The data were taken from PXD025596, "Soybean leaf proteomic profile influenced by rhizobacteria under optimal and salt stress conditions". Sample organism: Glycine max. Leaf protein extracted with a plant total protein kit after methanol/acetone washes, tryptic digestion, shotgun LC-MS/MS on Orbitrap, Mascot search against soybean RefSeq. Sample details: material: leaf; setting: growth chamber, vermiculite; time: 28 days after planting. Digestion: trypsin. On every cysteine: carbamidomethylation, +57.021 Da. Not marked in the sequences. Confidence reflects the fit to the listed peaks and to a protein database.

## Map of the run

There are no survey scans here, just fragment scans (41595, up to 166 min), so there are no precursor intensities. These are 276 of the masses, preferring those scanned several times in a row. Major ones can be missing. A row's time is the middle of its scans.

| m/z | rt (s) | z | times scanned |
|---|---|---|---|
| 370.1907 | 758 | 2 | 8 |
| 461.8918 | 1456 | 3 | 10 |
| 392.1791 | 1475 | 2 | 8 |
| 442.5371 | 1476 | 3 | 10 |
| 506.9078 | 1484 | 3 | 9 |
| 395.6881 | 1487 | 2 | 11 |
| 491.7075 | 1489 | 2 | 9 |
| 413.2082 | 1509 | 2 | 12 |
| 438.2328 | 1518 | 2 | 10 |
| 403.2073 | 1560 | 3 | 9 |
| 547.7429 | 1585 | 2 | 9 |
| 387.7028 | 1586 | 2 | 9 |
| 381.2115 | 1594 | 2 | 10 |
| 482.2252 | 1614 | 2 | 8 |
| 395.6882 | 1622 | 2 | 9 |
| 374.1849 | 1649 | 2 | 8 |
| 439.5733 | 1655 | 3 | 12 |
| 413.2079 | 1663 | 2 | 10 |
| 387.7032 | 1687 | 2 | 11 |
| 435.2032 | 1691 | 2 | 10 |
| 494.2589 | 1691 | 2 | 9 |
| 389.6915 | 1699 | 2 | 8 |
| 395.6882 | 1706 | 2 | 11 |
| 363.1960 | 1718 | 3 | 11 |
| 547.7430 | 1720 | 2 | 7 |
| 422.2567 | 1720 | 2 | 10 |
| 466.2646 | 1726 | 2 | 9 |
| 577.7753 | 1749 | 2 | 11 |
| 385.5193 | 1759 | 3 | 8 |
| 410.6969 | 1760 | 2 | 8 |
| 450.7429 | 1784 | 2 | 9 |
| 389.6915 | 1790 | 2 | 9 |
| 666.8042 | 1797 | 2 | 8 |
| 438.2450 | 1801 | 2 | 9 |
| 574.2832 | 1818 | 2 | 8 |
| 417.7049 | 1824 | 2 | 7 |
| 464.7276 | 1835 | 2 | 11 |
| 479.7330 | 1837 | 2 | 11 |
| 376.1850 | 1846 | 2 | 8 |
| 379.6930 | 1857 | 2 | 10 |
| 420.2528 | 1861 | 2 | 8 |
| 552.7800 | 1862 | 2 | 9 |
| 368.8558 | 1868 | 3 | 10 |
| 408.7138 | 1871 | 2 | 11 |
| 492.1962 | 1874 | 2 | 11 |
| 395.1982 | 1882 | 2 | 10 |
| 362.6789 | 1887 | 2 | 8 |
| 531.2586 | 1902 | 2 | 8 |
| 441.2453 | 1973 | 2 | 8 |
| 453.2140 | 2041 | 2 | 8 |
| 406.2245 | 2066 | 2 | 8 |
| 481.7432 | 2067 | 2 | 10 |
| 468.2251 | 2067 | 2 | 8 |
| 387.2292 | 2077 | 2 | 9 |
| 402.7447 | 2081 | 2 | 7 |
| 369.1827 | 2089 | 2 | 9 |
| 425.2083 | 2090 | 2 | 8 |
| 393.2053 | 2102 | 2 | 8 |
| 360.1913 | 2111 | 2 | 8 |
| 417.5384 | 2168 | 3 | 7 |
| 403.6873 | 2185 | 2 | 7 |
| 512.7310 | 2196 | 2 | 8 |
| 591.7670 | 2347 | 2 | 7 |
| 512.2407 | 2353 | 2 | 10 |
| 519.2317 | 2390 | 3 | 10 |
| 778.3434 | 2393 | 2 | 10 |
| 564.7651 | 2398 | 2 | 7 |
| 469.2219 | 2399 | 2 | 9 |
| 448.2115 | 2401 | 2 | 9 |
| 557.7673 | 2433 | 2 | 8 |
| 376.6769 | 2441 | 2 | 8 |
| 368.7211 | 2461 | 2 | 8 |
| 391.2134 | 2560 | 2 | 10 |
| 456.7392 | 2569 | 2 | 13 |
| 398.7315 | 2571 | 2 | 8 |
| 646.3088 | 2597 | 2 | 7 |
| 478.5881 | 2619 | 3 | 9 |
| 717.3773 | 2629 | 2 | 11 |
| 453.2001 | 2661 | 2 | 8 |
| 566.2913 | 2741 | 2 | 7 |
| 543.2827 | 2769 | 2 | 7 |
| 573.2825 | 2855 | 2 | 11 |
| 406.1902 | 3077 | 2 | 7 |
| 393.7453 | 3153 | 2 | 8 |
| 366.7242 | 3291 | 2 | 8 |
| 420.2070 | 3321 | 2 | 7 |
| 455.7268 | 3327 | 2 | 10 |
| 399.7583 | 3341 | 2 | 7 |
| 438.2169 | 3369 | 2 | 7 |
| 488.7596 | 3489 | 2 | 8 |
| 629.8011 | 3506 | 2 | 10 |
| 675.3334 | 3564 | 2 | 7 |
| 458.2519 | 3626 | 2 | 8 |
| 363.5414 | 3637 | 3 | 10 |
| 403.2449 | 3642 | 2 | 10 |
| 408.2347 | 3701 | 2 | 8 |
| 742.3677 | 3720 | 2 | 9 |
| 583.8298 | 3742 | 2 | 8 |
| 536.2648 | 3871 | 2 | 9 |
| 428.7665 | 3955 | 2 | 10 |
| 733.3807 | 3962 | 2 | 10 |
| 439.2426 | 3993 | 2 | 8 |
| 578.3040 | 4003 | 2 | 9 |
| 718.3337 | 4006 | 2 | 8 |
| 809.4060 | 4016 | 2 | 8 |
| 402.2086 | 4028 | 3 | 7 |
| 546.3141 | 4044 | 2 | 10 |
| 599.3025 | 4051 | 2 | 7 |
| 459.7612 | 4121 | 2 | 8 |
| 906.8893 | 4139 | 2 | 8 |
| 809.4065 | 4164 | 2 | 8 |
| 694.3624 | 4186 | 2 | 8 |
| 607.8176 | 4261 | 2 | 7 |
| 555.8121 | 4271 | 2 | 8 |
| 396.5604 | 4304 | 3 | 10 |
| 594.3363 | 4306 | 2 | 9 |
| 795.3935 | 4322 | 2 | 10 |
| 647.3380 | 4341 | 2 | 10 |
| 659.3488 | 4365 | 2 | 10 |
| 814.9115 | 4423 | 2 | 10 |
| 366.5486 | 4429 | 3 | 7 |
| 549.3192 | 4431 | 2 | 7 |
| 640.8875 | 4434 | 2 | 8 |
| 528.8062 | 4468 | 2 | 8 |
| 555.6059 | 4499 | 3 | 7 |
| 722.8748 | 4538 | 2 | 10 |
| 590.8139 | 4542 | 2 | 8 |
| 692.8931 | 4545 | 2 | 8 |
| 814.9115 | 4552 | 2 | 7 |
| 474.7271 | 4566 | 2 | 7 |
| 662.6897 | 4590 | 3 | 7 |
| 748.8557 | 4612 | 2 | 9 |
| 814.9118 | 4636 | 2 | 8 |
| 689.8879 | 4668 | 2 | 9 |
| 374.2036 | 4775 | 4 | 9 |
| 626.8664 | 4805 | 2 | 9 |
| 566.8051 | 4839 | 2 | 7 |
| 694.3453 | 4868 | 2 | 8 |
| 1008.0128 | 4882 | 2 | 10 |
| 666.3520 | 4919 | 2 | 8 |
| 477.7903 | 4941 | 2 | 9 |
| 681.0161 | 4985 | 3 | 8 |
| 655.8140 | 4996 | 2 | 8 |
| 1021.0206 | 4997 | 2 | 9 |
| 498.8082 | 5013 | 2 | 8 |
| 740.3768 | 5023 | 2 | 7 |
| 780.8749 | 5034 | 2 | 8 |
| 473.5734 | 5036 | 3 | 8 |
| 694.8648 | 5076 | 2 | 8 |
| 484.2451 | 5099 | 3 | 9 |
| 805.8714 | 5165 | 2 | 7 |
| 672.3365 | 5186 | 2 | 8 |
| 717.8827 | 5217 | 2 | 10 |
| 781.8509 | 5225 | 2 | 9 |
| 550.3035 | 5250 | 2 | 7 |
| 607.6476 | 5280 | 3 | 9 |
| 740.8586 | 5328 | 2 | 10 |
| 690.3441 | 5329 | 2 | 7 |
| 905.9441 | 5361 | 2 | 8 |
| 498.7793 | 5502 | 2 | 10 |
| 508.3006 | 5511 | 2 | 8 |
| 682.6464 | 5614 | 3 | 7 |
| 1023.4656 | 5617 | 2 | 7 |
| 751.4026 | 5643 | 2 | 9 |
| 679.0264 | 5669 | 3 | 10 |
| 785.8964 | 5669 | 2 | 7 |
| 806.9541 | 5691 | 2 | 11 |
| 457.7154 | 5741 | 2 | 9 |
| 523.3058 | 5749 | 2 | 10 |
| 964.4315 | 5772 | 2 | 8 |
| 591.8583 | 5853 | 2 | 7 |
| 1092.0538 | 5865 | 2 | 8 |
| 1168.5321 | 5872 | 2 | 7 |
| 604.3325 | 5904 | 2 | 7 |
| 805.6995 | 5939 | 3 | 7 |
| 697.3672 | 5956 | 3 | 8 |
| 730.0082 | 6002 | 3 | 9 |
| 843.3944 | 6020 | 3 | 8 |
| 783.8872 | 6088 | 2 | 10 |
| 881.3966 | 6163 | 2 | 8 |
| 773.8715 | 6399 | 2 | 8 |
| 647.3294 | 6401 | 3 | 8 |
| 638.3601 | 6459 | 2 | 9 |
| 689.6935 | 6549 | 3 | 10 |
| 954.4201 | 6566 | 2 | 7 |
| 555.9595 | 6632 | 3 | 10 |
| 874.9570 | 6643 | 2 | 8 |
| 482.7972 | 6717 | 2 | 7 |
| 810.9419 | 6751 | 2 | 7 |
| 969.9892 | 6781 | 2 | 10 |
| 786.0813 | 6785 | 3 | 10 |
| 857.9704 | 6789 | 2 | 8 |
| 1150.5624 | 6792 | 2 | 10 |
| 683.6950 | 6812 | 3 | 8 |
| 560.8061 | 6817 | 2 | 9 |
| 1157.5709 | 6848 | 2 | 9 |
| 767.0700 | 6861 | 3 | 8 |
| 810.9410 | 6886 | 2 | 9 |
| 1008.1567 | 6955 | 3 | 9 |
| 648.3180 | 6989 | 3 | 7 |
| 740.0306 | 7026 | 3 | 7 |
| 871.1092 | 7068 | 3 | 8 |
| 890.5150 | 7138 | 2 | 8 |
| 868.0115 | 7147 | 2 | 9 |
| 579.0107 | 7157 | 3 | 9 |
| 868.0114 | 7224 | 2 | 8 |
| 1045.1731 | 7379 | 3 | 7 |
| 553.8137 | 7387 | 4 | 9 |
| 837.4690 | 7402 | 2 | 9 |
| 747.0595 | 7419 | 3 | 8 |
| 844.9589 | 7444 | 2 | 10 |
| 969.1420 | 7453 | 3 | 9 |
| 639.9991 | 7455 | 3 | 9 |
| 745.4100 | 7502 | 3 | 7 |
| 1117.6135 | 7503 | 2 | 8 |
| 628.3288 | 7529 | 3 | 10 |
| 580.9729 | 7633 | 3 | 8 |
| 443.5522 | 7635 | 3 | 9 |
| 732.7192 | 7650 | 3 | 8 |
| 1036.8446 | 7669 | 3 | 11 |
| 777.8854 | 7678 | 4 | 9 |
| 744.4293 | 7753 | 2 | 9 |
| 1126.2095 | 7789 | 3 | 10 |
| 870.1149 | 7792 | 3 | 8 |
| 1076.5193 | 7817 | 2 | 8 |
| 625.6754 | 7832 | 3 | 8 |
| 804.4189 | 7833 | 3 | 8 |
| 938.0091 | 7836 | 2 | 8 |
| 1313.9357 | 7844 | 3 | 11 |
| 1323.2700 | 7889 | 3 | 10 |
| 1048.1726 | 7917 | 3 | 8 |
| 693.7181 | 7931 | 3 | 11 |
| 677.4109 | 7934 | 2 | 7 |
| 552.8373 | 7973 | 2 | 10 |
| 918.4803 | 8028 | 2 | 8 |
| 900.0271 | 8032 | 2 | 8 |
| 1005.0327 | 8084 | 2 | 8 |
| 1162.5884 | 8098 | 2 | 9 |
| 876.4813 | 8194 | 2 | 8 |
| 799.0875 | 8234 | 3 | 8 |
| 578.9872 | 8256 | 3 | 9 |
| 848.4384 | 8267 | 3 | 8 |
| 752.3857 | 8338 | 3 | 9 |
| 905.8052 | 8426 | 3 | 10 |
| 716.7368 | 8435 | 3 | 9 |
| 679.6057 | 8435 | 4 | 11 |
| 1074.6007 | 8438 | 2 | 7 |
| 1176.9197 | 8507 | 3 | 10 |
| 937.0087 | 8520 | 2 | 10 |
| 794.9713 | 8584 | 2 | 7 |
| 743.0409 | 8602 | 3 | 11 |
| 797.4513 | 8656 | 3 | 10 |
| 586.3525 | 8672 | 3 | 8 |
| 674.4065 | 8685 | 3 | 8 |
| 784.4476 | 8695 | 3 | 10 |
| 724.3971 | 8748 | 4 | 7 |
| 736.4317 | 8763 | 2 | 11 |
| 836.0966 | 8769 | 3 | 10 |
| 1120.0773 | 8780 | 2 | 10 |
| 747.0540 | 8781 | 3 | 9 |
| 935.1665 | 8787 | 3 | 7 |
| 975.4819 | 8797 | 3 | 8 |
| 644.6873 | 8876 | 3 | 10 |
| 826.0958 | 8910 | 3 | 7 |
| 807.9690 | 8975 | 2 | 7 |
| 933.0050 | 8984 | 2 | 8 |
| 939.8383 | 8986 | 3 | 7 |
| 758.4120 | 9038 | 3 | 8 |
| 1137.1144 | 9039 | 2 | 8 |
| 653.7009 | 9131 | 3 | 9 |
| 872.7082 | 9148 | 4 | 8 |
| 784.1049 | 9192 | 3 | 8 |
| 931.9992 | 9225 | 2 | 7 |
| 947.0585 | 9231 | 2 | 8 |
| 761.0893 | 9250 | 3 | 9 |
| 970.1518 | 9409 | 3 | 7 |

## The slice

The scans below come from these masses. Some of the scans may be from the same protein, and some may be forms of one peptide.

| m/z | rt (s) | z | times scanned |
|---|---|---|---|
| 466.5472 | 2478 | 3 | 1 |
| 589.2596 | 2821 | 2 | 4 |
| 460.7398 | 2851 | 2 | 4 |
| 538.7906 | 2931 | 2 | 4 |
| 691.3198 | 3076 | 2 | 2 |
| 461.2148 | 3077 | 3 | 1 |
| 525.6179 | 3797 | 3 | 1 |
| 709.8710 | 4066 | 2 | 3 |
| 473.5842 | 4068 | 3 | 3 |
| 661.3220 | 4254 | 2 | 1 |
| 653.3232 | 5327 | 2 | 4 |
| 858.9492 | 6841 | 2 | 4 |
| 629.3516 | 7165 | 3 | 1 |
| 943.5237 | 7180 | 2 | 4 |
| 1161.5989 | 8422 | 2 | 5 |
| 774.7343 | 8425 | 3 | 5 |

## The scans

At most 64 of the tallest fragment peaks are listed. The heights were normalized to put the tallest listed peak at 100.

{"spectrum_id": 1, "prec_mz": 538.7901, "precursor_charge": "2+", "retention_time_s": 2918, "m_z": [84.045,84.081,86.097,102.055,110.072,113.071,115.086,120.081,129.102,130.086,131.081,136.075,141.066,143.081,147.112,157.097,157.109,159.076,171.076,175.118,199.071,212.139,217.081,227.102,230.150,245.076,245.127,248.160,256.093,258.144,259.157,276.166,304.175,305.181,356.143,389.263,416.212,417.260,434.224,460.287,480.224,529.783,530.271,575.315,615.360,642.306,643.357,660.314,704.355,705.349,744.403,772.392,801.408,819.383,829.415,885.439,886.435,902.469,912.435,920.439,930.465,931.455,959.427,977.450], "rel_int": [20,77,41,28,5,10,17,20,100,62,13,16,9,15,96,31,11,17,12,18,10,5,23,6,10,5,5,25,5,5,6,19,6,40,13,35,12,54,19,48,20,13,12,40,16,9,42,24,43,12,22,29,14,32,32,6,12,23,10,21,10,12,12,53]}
First choice: RFIPEEGTK
Est. probability: 0.99
Lower-ranked matches: nothing close
From: Lipoxygenase (VLXC, A0A0R0IYE6)
Fragment matches: imm. E-H2O at 84.045, imm. K-NH3 at 84.081, imm. L/I at 86.097, imm. E at 102.055, imm. F at 120.081, y1-H2O at 129.102, y1-NH3 at 130.086, GT-CO internal at 131.081, GT-H2O internal at 141.066, y1 at 147.112, GT internal at 159.076, PE internal at 227.102, y2-H2O at 230.150, y2 at 248.160, b2 at 304.175, y3 at 305.181, PEE internal at 356.143, a3 at 389.263, y4-H2O at 416.212, b3 at 417.260, y4 at 434.224, prec-H2O(2+) at 529.783, prec-NH3(2+) at 530.271, a5 at 615.360, y6-H2O at 642.306, b5 at 643.357, y6 at 660.314, a6 at 744.403, b6 at 772.392, b7 at 829.415, a8 at 902.469, b8 at 930.465

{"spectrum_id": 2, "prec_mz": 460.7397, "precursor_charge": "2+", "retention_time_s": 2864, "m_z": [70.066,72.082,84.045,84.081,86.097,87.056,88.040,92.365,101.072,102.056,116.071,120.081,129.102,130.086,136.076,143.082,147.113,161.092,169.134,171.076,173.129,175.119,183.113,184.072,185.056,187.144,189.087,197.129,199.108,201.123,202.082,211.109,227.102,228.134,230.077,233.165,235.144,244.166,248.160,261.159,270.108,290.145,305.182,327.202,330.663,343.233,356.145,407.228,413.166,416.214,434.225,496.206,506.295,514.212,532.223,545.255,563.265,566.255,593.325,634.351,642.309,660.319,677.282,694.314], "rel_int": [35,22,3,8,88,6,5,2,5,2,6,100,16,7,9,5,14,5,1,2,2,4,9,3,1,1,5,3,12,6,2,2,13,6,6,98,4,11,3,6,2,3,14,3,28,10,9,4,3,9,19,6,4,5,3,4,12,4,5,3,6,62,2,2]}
Compared with scan 1, this peptide measures about 156.10 Da lighter. Shared peaks include scan 1's y1, y2, y3, y4 and y6. Shifted by that mass: that scan's b3 to 261.159 (b2 here).
First choice: FIPEEGTK
Est. probability: 0.99
Lower-ranked matches: nothing close
From: Lipoxygenase (VLXC, A0A0R0IYE6)
Fragment matches: imm. P at 70.066, imm. E-H2O at 84.045, imm. K-NH3 at 84.081, imm. L/I at 86.097, imm. E at 102.056, imm. F at 120.081, y1-H2O at 129.102, y1-NH3 at 130.086, y1 at 147.113, PE-CO internal at 199.108, PE internal at 227.102, a2 at 233.165, y2 at 248.160, b2 at 261.159, y3 at 305.182, y6(2+) at 330.663, PEE internal at 356.145, PEEG internal at 413.166, y4-H2O at 416.214, y4 at 434.225, PEEGT internal at 514.212, y5-H2O at 545.255, y5 at 563.265, y6-H2O at 642.309, y6 at 660.319

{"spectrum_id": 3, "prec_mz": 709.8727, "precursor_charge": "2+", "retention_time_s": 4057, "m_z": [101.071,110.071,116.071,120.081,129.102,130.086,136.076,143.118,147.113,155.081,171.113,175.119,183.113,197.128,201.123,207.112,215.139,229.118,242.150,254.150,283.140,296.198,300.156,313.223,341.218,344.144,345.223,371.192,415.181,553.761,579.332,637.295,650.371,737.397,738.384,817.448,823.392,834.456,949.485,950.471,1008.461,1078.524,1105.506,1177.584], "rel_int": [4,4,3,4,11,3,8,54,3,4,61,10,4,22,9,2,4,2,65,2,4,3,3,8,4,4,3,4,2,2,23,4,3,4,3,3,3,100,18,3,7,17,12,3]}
First choice: GLAVEDPSAPHGLR
Est. probability: 0.99
Lower-ranked matches: nothing close
From: Lipoxygenase (VLXC, A0A0R0IYE6)
Fragment matches: imm. H at 110.071, a2 at 143.118, b2 at 171.113, y1 at 175.119, VE-CO internal at 201.123, VE internal at 229.118, b3 at 242.150, AVE internal at 300.156, a4 at 313.223, b4 at 341.218, VED internal at 344.144, y3 at 345.223, AVED internal at 415.181, y5 at 579.332, y6 at 650.371, y7 at 737.397, y8 at 834.456, y9 at 949.485, y10 at 1078.524, y11 at 1177.584

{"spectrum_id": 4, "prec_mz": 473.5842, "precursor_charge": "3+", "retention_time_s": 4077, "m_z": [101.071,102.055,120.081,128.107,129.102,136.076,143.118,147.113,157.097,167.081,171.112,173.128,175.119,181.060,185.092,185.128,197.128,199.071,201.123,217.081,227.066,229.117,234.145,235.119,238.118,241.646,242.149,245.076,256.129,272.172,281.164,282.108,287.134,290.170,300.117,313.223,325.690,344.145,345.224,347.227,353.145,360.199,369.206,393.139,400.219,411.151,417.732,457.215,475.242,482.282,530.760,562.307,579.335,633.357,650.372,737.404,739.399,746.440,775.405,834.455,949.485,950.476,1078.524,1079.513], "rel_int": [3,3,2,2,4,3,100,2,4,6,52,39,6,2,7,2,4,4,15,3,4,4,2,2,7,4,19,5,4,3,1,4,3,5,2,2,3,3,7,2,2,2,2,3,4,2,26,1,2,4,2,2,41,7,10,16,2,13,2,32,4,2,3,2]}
The same neutral mass as scan 3, in a different charge state and at about the same time. Shared peaks include scan 3's y1, y3, y5, y6, y7, y8, y9 and y10.
First choice: GLAVEDPSAPHGLR
Est. probability: 0.99
Lower-ranked matches: nothing close
From: Lipoxygenase (VLXC, A0A0R0IYE6)
Fragment matches: imm. E at 102.055, a2 at 143.118, PS-CO internal at 157.097, PS-H2O internal at 167.081, b2 at 171.112, y1 at 175.119, PS internal at 185.092, LA internal at 185.128, VE-CO internal at 201.123, ED-CO internal at 217.081, ED-H2O internal at 227.066, VE internal at 229.117, PH internal at 235.119, PSA-H2O internal at 238.118, y4(2+) at 241.646, b3 at 242.149, ED internal at 245.076, PSA internal at 256.129, DPS-H2O internal at 282.108, y5(2+) at 290.170, DPS internal at 300.117, y6(2+) at 325.690, VED internal at 344.145, y3 at 345.224, y7-H2O(2+) at 360.199, y7(2+) at 369.206, y8(2+) at 417.732, y9(2+) at 475.242, y4 at 482.282, y10-H2O(2+) at 530.760, y5-NH3 at 562.307, y5 at 579.335, y6 at 650.372, y7 at 737.404, y8 at 834.455, y9 at 949.485, y10 at 1078.524

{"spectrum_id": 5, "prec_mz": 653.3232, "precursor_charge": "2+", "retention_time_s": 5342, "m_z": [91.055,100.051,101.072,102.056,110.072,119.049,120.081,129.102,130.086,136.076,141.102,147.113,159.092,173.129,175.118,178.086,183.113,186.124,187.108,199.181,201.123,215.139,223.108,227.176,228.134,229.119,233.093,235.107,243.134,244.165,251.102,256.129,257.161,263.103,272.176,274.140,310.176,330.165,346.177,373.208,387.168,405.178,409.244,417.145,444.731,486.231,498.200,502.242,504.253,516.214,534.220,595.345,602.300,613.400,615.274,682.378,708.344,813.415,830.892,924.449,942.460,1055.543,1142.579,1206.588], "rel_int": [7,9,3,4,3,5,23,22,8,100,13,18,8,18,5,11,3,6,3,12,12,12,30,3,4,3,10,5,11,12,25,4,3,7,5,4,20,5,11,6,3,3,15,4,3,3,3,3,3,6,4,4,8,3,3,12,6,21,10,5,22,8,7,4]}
First choice: YSIEMSSVVYK
Est. probability: 0.99
Lower-ranked matches: nothing close
From: Lipoxygenase (VLXC, A0A0R0IYE6)
Fragment matches: imm. E at 102.056, y1-H2O at 129.102, y1-NH3 at 130.086, imm. Y at 136.076, y1 at 147.113, SI-CO internal at 173.129, SI-H2O internal at 183.113, SV internal at 187.108, SI internal at 201.123, IE-CO internal at 215.139, a2 at 223.108, b2-H2O at 233.093, IE internal at 243.134, b2 at 251.102, SSV-H2O internal at 256.129, SSV internal at 274.140, y2 at 310.176, SIE internal at 330.165, b3-H2O at 346.177, SSVV internal at 373.208, MSSV internal at 405.178, y3 at 409.244, y5 at 595.345, y6 at 682.378, y7 at 813.415, y8-H2O at 924.449, y8 at 942.460, y9 at 1055.543, y10 at 1142.579

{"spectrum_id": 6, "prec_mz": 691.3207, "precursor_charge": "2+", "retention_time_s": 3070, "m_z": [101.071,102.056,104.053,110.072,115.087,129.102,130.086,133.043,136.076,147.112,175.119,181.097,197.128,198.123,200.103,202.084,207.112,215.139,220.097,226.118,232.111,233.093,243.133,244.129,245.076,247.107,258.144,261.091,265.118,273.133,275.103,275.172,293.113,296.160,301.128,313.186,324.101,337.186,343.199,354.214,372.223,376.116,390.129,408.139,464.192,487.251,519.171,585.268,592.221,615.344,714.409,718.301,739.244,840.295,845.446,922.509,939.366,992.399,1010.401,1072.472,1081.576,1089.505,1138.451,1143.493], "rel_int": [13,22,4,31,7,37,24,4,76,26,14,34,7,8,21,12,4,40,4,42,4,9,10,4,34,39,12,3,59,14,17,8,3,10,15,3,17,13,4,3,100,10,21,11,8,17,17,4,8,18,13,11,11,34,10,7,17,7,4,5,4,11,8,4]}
First choice: EYDEMVKDPQK
Est. probability: 0.99
Lower-ranked matches: nothing close
From: Lipoxygenase (VLXC, A0A0R0IYE6)
Fragment matches: imm. Q at 101.071, a1 at 102.056, imm. M at 104.053, y1-H2O at 129.102, y1-NH3 at 130.086, imm. Y at 136.076, y1 at 147.112, PQ-CO internal at 198.123, PQ internal at 226.118, EM-CO internal at 233.093, KD internal at 244.129, DE internal at 245.076, y2-NH3 at 258.144, EM internal at 261.091, a2 at 265.118, b2-H2O at 275.103, y2 at 275.172, b2 at 293.113, VKD internal at 343.199, y3-H2O at 354.214, y3 at 372.223, DEM internal at 376.116, b3-H2O at 390.129, b3 at 408.139, y4 at 487.251, b4-H2O at 519.171, y5 at 615.344, y6 at 714.409, y7 at 845.446, b8-H2O at 992.399, b8 at 1010.401, y9 at 1089.505

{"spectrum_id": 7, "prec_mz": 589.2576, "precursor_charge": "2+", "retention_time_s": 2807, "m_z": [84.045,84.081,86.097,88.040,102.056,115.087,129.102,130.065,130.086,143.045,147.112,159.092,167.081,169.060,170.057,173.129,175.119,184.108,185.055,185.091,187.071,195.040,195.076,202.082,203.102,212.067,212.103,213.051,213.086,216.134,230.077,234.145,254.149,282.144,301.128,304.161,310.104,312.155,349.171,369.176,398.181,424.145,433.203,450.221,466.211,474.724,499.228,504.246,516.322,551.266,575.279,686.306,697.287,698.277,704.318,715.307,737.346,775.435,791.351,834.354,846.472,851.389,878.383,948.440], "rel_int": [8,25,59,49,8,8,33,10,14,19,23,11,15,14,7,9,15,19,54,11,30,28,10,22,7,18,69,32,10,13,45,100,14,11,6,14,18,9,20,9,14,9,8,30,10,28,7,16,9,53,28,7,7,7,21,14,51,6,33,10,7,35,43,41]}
First choice: DNPNWTTDSK
Est. probability: 0.99
Lower-ranked matches: nothing close
From: Lipoxygenase (VLXC, A0A0R0IYE6)
Fragment matches: imm. K-NH3 at 84.081, a1 at 88.040, y1-H2O at 129.102, y1-NH3 at 130.086, y1 at 147.112, imm. W at 159.092, NP-CO internal at 184.108, TT-H2O internal at 185.091, a2 at 202.082, TT internal at 203.102, b2-H2O at 212.067, NP internal at 212.103, b2-NH3 at 213.051, y2-H2O at 216.134, b2 at 230.077, y2 at 234.145, NW internal at 301.128, b3-NH3 at 310.104, y3 at 349.171, y6(2+) at 369.176, PNW internal at 398.181, b4-NH3 at 424.145, y4 at 450.221, y8-NH3(2+) at 466.211, y8(2+) at 474.724, PNWT internal at 499.228, y5 at 551.266, PNWTTD internal at 715.307, y6 at 737.346, y7-NH3 at 834.354, y7 at 851.389, y8 at 948.440
Probable co-eluting peptide: EGLSSEAAEER/2 at m/z 589.27, with y1 at 175.119, b2 at 187.071, y2 at 304.161, y3 at 433.203, y5 at 575.279, y6 at 704.318, y7 at 791.351, y8 at 878.383

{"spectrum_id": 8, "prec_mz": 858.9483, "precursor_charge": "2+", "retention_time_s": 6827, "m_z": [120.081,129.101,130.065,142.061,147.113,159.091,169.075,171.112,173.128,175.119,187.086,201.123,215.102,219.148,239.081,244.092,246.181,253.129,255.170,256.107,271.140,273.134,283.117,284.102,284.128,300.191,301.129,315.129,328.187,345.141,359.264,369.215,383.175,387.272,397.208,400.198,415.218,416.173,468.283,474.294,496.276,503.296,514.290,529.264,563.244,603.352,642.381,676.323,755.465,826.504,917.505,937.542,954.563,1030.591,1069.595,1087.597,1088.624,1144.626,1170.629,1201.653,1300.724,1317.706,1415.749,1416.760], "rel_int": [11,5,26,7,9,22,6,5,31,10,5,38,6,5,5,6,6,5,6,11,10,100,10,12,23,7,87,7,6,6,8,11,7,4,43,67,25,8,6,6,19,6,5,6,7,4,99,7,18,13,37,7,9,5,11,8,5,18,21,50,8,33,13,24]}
First choice: NWVFTDQALPADLVK
Est. probability: 0.99
Lower-ranked matches: nothing close
From: Lipoxygenase (VLXC, A0A0R0IYE6)
Fragment matches: imm. F at 120.081, y1-H2O at 129.101, y1 at 147.113, imm. W at 159.091, DQ internal at 244.092, y2 at 246.181, a2 at 273.134, b2-H2O at 283.117, b2-NH3 at 284.102, b2 at 301.129, DQA internal at 315.129, DLV internal at 328.187, TDQ internal at 345.141, y3 at 359.264, b3-NH3 at 383.175, LPAD internal at 397.208, b3 at 400.198, y4 at 474.294, PADLV internal at 496.276, y6 at 642.381, y7 at 755.465, y8 at 826.504, y9-NH3 at 937.542, y9 at 954.563, y10 at 1069.595, y11 at 1170.629, y12 at 1317.706, y13 at 1416.760
Probable co-eluting peptide: SLVDVGGGIGGSLSEIVR/2 at m/z 857.97, with y1 at 175.119, b2 at 201.123, b3 at 300.191, y3 at 387.272, b4 at 415.218, b5 at 514.290, y9 at 917.505, y10 at 1030.591, y12 at 1144.626, y13 at 1201.653, y14 at 1300.724, y15 at 1415.749

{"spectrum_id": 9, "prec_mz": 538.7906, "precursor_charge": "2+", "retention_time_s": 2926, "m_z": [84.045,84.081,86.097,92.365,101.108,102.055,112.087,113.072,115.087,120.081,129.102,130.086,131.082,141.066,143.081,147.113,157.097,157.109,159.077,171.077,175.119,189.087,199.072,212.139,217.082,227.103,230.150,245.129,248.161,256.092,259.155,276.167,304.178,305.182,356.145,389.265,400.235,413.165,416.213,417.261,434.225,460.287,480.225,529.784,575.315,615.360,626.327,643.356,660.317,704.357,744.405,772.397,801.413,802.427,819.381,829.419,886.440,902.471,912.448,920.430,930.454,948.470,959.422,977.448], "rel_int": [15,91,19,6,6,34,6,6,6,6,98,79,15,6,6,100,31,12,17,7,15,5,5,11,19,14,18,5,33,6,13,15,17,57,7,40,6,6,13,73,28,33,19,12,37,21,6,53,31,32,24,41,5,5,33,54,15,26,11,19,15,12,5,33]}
The same precursor as scan 1 and at about the same time. The peaks in common include scan 1's b5, b6, b7, y1, y2, y3, y4 and y6.
First choice: RFIPEEGTK
Est. probability: 0.99
Lower-ranked matches: nothing close
From: Lipoxygenase (VLXC, A0A0R0IYE6)
Fragment matches: imm. E-H2O at 84.045, imm. K-NH3 at 84.081, imm. L/I at 86.097, imm. K at 101.108, imm. E at 102.055, imm. R-NH3 at 112.087, imm. F at 120.081, y1-H2O at 129.102, y1-NH3 at 130.086, GT-CO internal at 131.082, GT-H2O internal at 141.066, y1 at 147.113, GT internal at 159.077, PE internal at 227.103, y2-H2O at 230.150, y2 at 248.161, b2 at 304.178, y3 at 305.182, PEE internal at 356.145, a3 at 389.265, b3-NH3 at 400.235, PEEG internal at 413.165, y4-H2O at 416.213, b3 at 417.261, y4 at 434.225, prec-H2O(2+) at 529.784, a5 at 615.360, b5-NH3 at 626.327, b5 at 643.356, y6 at 660.317, a6 at 744.405, b6 at 772.397, b7 at 829.419, y8-H2O at 902.471, b8-H2O at 912.448

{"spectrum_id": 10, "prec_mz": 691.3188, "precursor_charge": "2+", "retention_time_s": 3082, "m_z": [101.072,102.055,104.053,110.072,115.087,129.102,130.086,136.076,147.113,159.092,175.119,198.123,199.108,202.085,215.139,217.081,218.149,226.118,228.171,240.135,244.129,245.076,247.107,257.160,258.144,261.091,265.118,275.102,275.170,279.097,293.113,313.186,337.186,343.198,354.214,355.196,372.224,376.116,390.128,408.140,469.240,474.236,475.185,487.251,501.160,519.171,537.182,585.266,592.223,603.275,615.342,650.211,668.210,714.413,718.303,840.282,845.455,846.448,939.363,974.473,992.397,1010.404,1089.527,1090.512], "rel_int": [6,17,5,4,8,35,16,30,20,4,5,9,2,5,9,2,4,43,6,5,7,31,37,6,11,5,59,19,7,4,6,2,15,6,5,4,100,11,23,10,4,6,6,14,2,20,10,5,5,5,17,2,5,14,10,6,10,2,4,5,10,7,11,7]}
The same precursor as scan 6 and at about the same time. The peaks in common include that scan's y1, y2, y3, y4, y5, y6, y7 and y9.
First choice: EYDEMVKDPQK
Est. probability: 0.99
Lower-ranked matches: nothing close
From: Lipoxygenase (VLXC, A0A0R0IYE6)
Fragment matches: imm. Q at 101.072, a1 at 102.055, imm. M at 104.053, y1-H2O at 129.102, y1-NH3 at 130.086, imm. Y at 136.076, y1 at 147.113, PQ-CO internal at 198.123, DE-CO internal at 217.081, PQ internal at 226.118, VK internal at 228.171, KD internal at 244.129, DE internal at 245.076, y2-H2O at 257.160, y2-NH3 at 258.144, EM internal at 261.091, a2 at 265.118, b2-H2O at 275.102, y2 at 275.170, YD internal at 279.097, b2 at 293.113, VKD internal at 343.198, y3-H2O at 354.214, y3-NH3 at 355.196, y3 at 372.224, DEM internal at 376.116, b3-H2O at 390.128, b3 at 408.140, y4-H2O at 469.240, MVKD internal at 474.236, DEMV internal at 475.185, y4 at 487.251, b4-H2O at 519.171, b4 at 537.182, y5 at 615.342, b5-H2O at 650.211, y6 at 714.413, y7 at 845.455, b8-H2O at 992.397, b8 at 1010.404, y9 at 1089.527

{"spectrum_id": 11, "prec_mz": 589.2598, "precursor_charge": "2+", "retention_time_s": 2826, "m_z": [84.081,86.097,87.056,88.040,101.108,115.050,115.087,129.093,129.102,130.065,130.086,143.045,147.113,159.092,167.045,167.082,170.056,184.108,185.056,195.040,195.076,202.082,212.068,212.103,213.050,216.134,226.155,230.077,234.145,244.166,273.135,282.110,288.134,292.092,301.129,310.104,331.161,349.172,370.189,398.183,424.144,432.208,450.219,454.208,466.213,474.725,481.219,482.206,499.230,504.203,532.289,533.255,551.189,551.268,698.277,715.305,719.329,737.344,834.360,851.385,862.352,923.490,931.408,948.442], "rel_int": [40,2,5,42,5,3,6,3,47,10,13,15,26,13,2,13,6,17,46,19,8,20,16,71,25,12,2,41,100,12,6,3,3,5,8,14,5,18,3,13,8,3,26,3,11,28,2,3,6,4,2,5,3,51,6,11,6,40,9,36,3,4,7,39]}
Same precursor as scan 7 and at about the same time. Recurring here: scan 7's y2, y3, y4, y5, y6, y7, y8 and y8(2+).
First choice: DNPNWTTDSK
Est. probability: 0.99
Lower-ranked matches: nothing close
From: Lipoxygenase (VLXC, A0A0R0IYE6)
Fragment matches: imm. K-NH3 at 84.081, imm. N at 87.056, a1 at 88.040, imm. K at 101.108, y1-H2O at 129.102, y1-NH3 at 130.086, y1 at 147.113, imm. W at 159.092, NP-CO internal at 184.108, a2 at 202.082, b2-H2O at 212.068, NP internal at 212.103, b2-NH3 at 213.050, y2-H2O at 216.134, b2 at 230.077, y2 at 234.145, NW-CO internal at 273.135, WT internal at 288.134, NW internal at 301.129, b3-NH3 at 310.104, y3-H2O at 331.161, y3 at 349.172, PNW internal at 398.183, b4-NH3 at 424.144, y4-H2O at 432.208, y4 at 450.219, y8-NH3(2+) at 466.213, y8(2+) at 474.725, PNWT internal at 499.230, y5-H2O at 533.255, y5 at 551.268, PNWTTD internal at 715.305, y6-H2O at 719.329, y6 at 737.344, y7-NH3 at 834.360, y7 at 851.385, y8-NH3 at 931.408, y8 at 948.442

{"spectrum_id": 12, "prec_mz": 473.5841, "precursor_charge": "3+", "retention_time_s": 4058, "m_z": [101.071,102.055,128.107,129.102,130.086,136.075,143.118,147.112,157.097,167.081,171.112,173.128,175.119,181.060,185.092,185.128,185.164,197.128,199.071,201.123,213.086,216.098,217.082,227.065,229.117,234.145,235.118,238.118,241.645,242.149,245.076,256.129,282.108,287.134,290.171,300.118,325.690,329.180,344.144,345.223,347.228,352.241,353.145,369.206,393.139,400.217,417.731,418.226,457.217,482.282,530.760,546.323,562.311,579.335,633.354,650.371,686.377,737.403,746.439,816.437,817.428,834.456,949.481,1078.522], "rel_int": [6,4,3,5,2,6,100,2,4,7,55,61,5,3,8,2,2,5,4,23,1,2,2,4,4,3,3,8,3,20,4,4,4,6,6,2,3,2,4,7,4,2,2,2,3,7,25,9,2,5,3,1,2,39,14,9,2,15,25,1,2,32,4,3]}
The same precursor as scan 4 and at about the same time. Shared peaks include scan 4's y6, y6(2+), y7, y7(2+), y8, y8(2+), y9 and y10.
First choice: GLAVEDPSAPHGLR
Est. probability: 0.99
Lower-ranked matches: nothing close
From: Lipoxygenase (VLXC, A0A0R0IYE6)
Fragment matches: imm. E at 102.055, a2 at 143.118, PS-CO internal at 157.097, PS-H2O internal at 167.081, b2 at 171.112, y1 at 175.119, PS internal at 185.092, LA internal at 185.128, VE-CO internal at 201.123, DP internal at 213.086, ED-CO internal at 217.082, ED-H2O internal at 227.065, VE internal at 229.117, PH internal at 235.118, PSA-H2O internal at 238.118, y4(2+) at 241.645, b3 at 242.149, ED internal at 245.076, PSA internal at 256.129, DPS-H2O internal at 282.108, y5(2+) at 290.171, DPS internal at 300.118, y6(2+) at 325.690, VED internal at 344.144, y3 at 345.223, y7(2+) at 369.206, y8(2+) at 417.731, y4 at 482.282, y10-H2O(2+) at 530.760, y5-NH3 at 562.311, y5 at 579.335, y6 at 650.371, y7 at 737.403, y8-NH3 at 817.428, y8 at 834.456, y9 at 949.481, y10 at 1078.522

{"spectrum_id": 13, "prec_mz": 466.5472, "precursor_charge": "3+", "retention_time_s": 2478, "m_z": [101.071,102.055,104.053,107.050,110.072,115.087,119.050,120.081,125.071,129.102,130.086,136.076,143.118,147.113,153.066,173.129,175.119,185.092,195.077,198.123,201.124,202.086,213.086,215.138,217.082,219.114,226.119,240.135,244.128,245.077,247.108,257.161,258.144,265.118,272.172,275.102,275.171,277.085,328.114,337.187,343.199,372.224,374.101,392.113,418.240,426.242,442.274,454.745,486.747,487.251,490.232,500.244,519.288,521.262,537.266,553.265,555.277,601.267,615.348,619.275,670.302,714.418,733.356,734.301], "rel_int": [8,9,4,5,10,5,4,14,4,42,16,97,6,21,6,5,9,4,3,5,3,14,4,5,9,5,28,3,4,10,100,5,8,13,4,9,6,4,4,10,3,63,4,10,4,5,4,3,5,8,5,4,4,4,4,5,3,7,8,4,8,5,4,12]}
Against scan 6, the neutral mass is about 15.99 Da heavier. Shared peaks include scan 6's y1, y2, y3, y4, y5 and y6.
First choice: EYDEM[Oxidation]VKDPQK
Est. probability: 0.99
Lower-ranked matches: nothing close
From: Lipoxygenase (VLXC, A0A0R0IYE6)
Fragment matches: imm. Q at 101.071, a1 at 102.055, imm. M at 104.053, y1-H2O at 129.102, y1-NH3 at 130.086, imm. Y at 136.076, y1 at 147.113, y4(2+) at 244.128, y2-H2O at 257.161, y2-NH3 at 258.144, a2 at 265.118, b2-H2O at 275.102, y2 at 275.171, VKD internal at 343.199, y3 at 372.224, DEM[Oxidation]-H2O internal at 374.101, DEM[Oxidation] internal at 392.113, y8-H2O(2+) at 486.747, y4 at 487.251, M[Oxidation]VKD internal at 490.232, y9-CH4SO(2+) at 521.262, y9(2+) at 553.265, y5 at 615.348, y6 at 714.418

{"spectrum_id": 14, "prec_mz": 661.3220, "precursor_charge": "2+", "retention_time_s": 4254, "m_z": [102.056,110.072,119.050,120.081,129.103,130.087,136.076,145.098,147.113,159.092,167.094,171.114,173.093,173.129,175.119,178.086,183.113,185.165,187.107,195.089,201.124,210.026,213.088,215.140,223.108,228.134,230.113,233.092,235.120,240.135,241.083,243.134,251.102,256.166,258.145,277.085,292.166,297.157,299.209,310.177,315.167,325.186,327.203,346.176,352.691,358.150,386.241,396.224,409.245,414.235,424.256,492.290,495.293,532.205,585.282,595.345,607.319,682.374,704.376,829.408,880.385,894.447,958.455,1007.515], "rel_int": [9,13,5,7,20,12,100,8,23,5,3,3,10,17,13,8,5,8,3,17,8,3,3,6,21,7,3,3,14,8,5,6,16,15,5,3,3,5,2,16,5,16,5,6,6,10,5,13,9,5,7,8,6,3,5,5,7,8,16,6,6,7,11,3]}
Compared with scan 5, the neutral mass is about 16.00 Da heavier. Recurring here: that scan's b2, y1, y2, y3, y5 and y6. Moved by the same mass: scan 5's y7 to 829.408, y8 to 958.455.
First choice: YSIEM[Oxidation]SSVVYK
Est. probability: 0.99
Lower-ranked matches: nothing close
From: Lipoxygenase (VLXC, A0A0R0IYE6)
Fragment matches: imm. E at 102.056, y1-H2O at 129.103, y1-NH3 at 130.087, imm. Y at 136.076, y1 at 147.113, a2 at 223.108, b2-H2O at 233.092, b2 at 251.102, y2-H2O at 292.166, y2 at 310.177, b3-H2O at 346.176, y3 at 409.245, y5 at 595.345, y6 at 682.374, y7 at 829.408, y8 at 958.455

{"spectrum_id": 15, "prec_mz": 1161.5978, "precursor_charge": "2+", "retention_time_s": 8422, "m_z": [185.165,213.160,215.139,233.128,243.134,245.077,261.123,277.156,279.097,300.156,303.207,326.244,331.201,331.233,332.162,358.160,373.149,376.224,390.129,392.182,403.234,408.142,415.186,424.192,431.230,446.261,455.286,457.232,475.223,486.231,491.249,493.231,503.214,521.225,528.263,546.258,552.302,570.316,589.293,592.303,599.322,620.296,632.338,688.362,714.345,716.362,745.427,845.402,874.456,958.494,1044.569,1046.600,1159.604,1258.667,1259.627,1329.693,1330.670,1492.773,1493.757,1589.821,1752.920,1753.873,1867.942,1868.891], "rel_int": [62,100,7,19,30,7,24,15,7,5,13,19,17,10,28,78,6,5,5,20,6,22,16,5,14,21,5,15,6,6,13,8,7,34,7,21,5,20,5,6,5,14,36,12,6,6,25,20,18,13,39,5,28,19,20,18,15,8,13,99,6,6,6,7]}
First choice: LVIEDYPYAVDGLEIWDAIK
Est. probability: 0.99
Lower-ranked matches: nothing close
From: Lipoxygenase (VLXC, A0A0R0IYE6) (or a close relative)
Fragment matches: a2 at 185.165, b2 at 213.160, IE-CO internal at 215.139, YP-CO internal at 233.128, IE internal at 243.134, ED internal at 245.077, YP internal at 261.123, DY internal at 279.097, GLE internal at 300.156, b3 at 326.244, y3 at 331.233, PYA internal at 332.162, IED internal at 358.160, WDA internal at 373.149, EDY-H2O internal at 390.129, EDY internal at 408.142, PYAV internal at 431.230, y4 at 446.261, b4 at 455.286, VIED internal at 457.232, IWDA internal at 486.231, IEDY internal at 521.225, PYAVD internal at 546.258, b5-H2O at 552.302, b5 at 570.316, y5 at 632.338, y6 at 745.427, y7 at 874.456, y9 at 1044.569, y10 at 1159.604, y11 at 1258.667, y12 at 1329.693, y13 at 1492.773, y14 at 1589.821, y16 at 1867.942

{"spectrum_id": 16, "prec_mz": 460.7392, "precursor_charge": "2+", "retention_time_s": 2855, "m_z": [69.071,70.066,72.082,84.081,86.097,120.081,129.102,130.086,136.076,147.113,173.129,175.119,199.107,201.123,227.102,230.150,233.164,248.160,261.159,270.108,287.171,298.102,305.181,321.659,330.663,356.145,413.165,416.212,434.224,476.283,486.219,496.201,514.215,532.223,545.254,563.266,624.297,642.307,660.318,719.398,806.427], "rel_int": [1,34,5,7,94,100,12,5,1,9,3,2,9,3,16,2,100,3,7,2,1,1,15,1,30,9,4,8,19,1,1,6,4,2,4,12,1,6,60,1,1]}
The same precursor as scan 2 and at about the same time. The peaks in common include scan 2's b2, y1, y2, y3, y4, y5, y6 and y6(2+).
First choice: FIPEEGTK
Est. probability: 0.99
Lower-ranked matches: nothing close
From: Lipoxygenase (VLXC, A0A0R0IYE6)
Fragment matches: imm. P at 70.066, imm. K-NH3 at 84.081, imm. L/I at 86.097, imm. F at 120.081, y1-H2O at 129.102, y1-NH3 at 130.086, y1 at 147.113, PE-CO internal at 199.107, PE internal at 227.102, y2-H2O at 230.150, a2 at 233.164, y2 at 248.160, b2 at 261.159, y3-H2O at 287.171, y3 at 305.181, y6-H2O(2+) at 321.659, y6(2+) at 330.663, PEE internal at 356.145, PEEG internal at 413.165, y4-H2O at 416.212, y4 at 434.224, PEEGT internal at 514.215, y5-H2O at 545.254, y5 at 563.266, y6-H2O at 642.307, y6 at 660.318

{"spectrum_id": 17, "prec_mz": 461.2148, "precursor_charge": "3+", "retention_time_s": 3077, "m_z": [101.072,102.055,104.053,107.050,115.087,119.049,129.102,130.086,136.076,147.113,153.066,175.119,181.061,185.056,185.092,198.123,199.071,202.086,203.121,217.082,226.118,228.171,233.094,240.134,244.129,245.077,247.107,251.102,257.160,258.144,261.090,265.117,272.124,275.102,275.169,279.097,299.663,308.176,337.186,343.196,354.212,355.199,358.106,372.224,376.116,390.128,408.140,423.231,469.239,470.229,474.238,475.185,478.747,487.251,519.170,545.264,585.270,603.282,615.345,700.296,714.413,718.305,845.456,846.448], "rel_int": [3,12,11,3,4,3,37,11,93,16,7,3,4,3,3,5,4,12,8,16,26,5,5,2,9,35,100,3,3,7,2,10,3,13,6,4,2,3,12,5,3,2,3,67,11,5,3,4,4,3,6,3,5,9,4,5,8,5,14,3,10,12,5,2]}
The same neutral mass as scan 10, at another charge and at about the same time. The peaks in common include that scan's b3, y1, y2, y3, y4, y5, y6 and y7.
First choice: EYDEMVKDPQK
Est. probability: 0.99
Lower-ranked matches: nothing close
From: Lipoxygenase (VLXC, A0A0R0IYE6)
Fragment matches: imm. Q at 101.072, a1 at 102.055, imm. M at 104.053, y1-H2O at 129.102, y1-NH3 at 130.086, imm. Y at 136.076, y1 at 147.113, PQ-CO internal at 198.123, DE-CO internal at 217.082, PQ internal at 226.118, VK internal at 228.171, EM-CO internal at 233.094, y4(2+) at 244.129, DE internal at 245.077, YD-CO internal at 251.102, y2-H2O at 257.160, y2-NH3 at 258.144, EM internal at 261.090, a2 at 265.117, b2-H2O at 275.102, y2 at 275.169, YD internal at 279.097, y5-NH3(2+) at 299.663, y5(2+) at 308.176, VKD internal at 343.196, y3-H2O at 354.212, y3-NH3 at 355.199, DEM-H2O internal at 358.106, y3 at 372.224, DEM internal at 376.116, b3-H2O at 390.128, b3 at 408.140, y7(2+) at 423.231, y4-H2O at 469.239, MVKD internal at 474.238, DEMV internal at 475.185, y8-H2O(2+) at 478.747, y4 at 487.251, b4-H2O at 519.170, y9(2+) at 545.264, y5 at 615.345, y6 at 714.413, y7 at 845.456

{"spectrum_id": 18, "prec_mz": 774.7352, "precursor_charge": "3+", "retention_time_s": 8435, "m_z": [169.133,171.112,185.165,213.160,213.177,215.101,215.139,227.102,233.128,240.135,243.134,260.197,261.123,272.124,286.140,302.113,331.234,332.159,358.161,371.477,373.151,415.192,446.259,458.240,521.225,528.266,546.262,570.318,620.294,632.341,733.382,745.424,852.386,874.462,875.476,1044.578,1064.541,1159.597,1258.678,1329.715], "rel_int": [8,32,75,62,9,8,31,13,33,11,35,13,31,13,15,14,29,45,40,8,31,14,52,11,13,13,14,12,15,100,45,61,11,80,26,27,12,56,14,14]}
Same neutral mass as scan 15, in a different charge state and at about the same time. Shared peaks include scan 15's y4, y5, y6, y7, y9, y10, y11 and y12.
First choice: LVIEDYPYAVDGLEIWDAIK
Est. probability: 0.99
Lower-ranked matches: nothing close
From: Lipoxygenase (VLXC, A0A0R0IYE6) (or a close relative)
Fragment matches: AV internal at 171.112, a2 at 185.165, b2 at 213.160, VD internal at 215.101, IE-CO internal at 215.139, YP-CO internal at 233.128, IE internal at 243.134, y2 at 260.197, YP internal at 261.123, VDG internal at 272.124, AVD internal at 286.140, WD internal at 302.113, y3 at 331.234, PYA internal at 332.159, IED internal at 358.161, WDA internal at 373.151, y4 at 446.259, IEDY internal at 521.225, b5 at 570.318, y5 at 632.341, b6 at 733.382, y6 at 745.424, y7 at 874.462, y9 at 1044.578, b9 at 1064.541, y10 at 1159.597, y11 at 1258.678, y12 at 1329.715

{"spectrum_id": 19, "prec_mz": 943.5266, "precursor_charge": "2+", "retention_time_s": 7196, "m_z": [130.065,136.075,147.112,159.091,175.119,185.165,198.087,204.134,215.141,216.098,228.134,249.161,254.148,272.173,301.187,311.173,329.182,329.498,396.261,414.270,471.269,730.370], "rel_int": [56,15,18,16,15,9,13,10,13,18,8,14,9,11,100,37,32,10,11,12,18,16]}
First choice: QSLINAGGIIEQTFLPGK
Est. probability: 0.90
Lower-ranked matches: nothing close
From: Lipoxygenase (VLXC, A0A0R0IYE6)
Fragment matches: y1 at 147.112, b2-H2O at 198.087, y2 at 204.134, b2 at 216.098, IN internal at 228.134, y3 at 301.187, b3-H2O at 311.173, b3 at 329.182, y4-H2O at 396.261, y4 at 414.270

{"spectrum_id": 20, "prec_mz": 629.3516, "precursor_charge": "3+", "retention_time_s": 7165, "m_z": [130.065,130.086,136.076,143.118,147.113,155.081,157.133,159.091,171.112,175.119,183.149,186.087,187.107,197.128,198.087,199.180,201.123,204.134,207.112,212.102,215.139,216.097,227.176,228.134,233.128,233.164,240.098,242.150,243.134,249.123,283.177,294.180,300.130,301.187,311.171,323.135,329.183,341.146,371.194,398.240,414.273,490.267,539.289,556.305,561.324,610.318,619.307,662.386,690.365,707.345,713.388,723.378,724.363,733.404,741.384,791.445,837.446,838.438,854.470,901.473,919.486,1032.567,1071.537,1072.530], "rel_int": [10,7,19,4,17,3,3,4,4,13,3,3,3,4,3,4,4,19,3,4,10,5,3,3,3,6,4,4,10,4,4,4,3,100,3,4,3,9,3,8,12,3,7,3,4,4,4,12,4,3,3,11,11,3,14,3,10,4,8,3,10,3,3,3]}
Same neutral mass as scan 19, in a different charge state. The peaks in common include scan 19's b2, b3, y1, y2, y3 and y4.
First choice: QSLINAGGIIEQTFLPGK
Est. probability: 0.99
Lower-ranked matches: nothing close
From: Lipoxygenase (VLXC, A0A0R0IYE6)
Fragment matches: y1-NH3 at 130.086, GI-CO internal at 143.118, y1 at 147.113, PG internal at 155.081, GI internal at 171.112, NA internal at 186.087, y2-NH3 at 187.107, b2-H2O at 198.087, LI-CO internal at 199.180, SL internal at 201.123, y2 at 204.134, IE-CO internal at 215.139, b2 at 216.097, LI internal at 227.176, IN internal at 228.134, IE internal at 243.134, TF internal at 249.123, y3-H2O at 283.177, NAGG internal at 300.130, y3 at 301.187, b3-H2O at 311.171, b3 at 329.183, IEQ internal at 371.194, y4 at 414.273, QTFL internal at 490.267, b5 at 556.305, b6-NH3 at 610.318, y6 at 662.386, a8 at 713.388, b8-H2O at 723.378, b8-NH3 at 724.363, b8 at 741.384, b9-NH3 at 837.446, b9 at 854.470, y8-H2O at 901.473, y8 at 919.486, y9 at 1032.567

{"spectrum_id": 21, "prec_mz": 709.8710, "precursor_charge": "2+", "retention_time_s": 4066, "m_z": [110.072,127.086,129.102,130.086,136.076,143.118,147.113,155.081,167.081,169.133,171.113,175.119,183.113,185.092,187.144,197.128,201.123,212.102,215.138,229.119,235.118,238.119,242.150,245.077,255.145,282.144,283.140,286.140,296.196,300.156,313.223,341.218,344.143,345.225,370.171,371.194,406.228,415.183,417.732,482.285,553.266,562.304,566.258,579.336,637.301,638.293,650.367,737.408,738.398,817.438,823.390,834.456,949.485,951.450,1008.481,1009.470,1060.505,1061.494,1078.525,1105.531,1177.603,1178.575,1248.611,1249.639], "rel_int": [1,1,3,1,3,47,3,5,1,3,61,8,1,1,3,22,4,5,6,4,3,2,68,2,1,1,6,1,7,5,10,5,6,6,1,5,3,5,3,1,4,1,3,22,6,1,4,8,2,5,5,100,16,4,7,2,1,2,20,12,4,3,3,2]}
Same neutral mass as scan 12, at another charge and at about the same time. The peaks in common include that scan's y4, y5, y6, y7, y8, y8(2+), y9 and y10.
First choice: GLAVEDPSAPHGLR
Est. probability: 0.99
Lower-ranked matches: nothing close
From: Lipoxygenase (VLXC, A0A0R0IYE6)
Fragment matches: imm. H at 110.072, a2 at 143.118, PS-H2O internal at 167.081, b2 at 171.113, y1 at 175.119, PS internal at 185.092, VE-CO internal at 201.123, VE internal at 229.119, PH internal at 235.118, b3 at 242.150, ED internal at 245.077, AVE-H2O internal at 282.144, AVE internal at 300.156, a4 at 313.223, b4 at 341.218, VED internal at 344.143, y3 at 345.225, AVED internal at 415.183, y8(2+) at 417.732, y4 at 482.285, y5-NH3 at 562.304, y5 at 579.336, y6 at 650.367, y7 at 737.408, y8-NH3 at 817.438, y8 at 834.456, y9 at 949.485, y10-NH3 at 1061.494, y10 at 1078.525, y11 at 1177.603

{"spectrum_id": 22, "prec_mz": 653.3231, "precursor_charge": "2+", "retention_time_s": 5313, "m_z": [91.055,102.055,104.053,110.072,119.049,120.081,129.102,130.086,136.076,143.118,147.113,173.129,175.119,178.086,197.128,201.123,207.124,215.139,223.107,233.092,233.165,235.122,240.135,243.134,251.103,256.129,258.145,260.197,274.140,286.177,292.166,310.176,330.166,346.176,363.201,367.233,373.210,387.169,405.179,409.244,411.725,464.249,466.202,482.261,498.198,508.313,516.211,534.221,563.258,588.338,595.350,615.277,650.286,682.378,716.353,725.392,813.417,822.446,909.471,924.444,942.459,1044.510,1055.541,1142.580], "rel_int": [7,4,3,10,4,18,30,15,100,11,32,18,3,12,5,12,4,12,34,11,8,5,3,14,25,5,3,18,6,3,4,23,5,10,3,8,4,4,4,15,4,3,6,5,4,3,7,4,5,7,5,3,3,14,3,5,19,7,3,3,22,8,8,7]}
The same precursor as scan 5 and at about the same time. Shared peaks include scan 5's y2, y3, y5, y6, y7, y8, y9 and y10.
First choice: YSIEMSSVVYK
Est. probability: 0.99
Lower-ranked matches: nothing close
From: Lipoxygenase (VLXC, A0A0R0IYE6)
Fragment matches: imm. E at 102.055, imm. M at 104.053, y1-H2O at 129.102, y1-NH3 at 130.086, imm. Y at 136.076, y1 at 147.113, SI-CO internal at 173.129, SI internal at 201.123, IE-CO internal at 215.139, a2 at 223.107, b2-H2O at 233.092, IE internal at 243.134, b2 at 251.103, SSV-H2O internal at 256.129, SSV internal at 274.140, SVV internal at 286.177, y2-H2O at 292.166, y2 at 310.176, SIE internal at 330.166, b3-H2O at 346.176, SSVV internal at 373.210, MSSV internal at 405.179, y3 at 409.244, y4 at 508.313, y5 at 595.350, y6 at 682.378, y7 at 813.417, y8-H2O at 924.444, y8 at 942.459, y9 at 1055.541, y10 at 1142.580

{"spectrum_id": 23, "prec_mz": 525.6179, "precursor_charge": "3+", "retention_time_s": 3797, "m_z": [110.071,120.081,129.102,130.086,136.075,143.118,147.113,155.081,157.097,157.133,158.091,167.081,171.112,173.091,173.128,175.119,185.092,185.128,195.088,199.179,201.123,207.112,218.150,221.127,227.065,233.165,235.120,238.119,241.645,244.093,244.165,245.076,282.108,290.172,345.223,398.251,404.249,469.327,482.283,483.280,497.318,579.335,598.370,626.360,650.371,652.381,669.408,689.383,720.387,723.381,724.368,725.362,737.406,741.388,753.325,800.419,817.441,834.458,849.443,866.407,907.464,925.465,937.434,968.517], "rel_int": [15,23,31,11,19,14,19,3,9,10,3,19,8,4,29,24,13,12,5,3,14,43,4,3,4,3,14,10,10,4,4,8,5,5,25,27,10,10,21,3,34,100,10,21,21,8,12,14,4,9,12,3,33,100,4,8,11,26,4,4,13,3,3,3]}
Against scan 3, this peptide measures about 156.10 Da heavier. Recurring here: that scan's y1, y3, y5, y6, y7 and y8. Shifted by that mass: that scan's b3 to 398.251 (b4 here), b4 to 497.318 (b5 here).
First choice: RGLAVEDPSAPHGLR
Est. probability: 0.99
Lower-ranked matches: nothing close
From: Lipoxygenase (VLXC, A0A0R0IYE6)
Fragment matches: imm. H at 110.071, GL-CO internal at 143.118, PS-CO internal at 157.097, LA-CO internal at 157.133, y1-NH3 at 158.091, PS-H2O internal at 167.081, GL internal at 171.112, y1 at 175.119, PS internal at 185.092, LA internal at 185.128, HG internal at 195.088, ED-H2O internal at 227.065, PH internal at 235.120, y4(2+) at 241.645, ED internal at 245.076, y5(2+) at 290.172, y3 at 345.223, b4 at 398.251, a5 at 469.327, y4 at 482.283, b5 at 497.318, y5 at 579.335, a6 at 598.370, b6 at 626.360, y6 at 650.371, b7-H2O at 723.381, b7-NH3 at 724.368, y7 at 737.406, b7 at 741.388, y8 at 834.458, b9-H2O at 907.464, b9 at 925.465

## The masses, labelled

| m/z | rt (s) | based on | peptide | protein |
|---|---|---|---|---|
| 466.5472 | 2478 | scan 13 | EYDEM[Oxidation]VKDPQK | VLXC |
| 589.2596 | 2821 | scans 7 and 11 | DNPNWTTDSK | VLXC |
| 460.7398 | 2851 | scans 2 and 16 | FIPEEGTK | VLXC |
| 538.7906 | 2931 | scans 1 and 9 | RFIPEEGTK | VLXC |
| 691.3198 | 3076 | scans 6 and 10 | EYDEMVKDPQK | VLXC |
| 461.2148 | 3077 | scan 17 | EYDEMVKDPQK | VLXC |
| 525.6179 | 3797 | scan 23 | RGLAVEDPSAPHGLR | VLXC |
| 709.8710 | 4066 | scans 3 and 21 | GLAVEDPSAPHGLR | VLXC |
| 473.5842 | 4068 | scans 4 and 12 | GLAVEDPSAPHGLR | VLXC |
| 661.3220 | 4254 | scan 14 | YSIEM[Oxidation]SSVVYK | VLXC |
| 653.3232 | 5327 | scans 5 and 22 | YSIEMSSVVYK | VLXC |
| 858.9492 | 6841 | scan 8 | NWVFTDQALPADLVK | VLXC |
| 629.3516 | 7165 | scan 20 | QSLINAGGIIEQTFLPGK | VLXC |
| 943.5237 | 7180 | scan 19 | QSLINAGGIIEQTFLPGK | VLXC |
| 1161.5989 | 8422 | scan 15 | LVIEDYPYAVDGLEIWDAIK | VLXC (or a close relative) |
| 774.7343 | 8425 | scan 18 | LVIEDYPYAVDGLEIWDAIK | VLXC (or a close relative) |

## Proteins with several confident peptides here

- Scans 1, 2, 3, 4, 5, 6, 7, 8, 9, 10, 11, 12, 13, 14, 15, 16, 17, 18, 19, 20, 21, 22 and 23: 10 peptides of Lipoxygenase (VLXC, A0A0R0IYE6). These scans cover residues 565-643, 734-753 and 789-798 of its 859 residues. 1 of the peptides could also come from a close relative.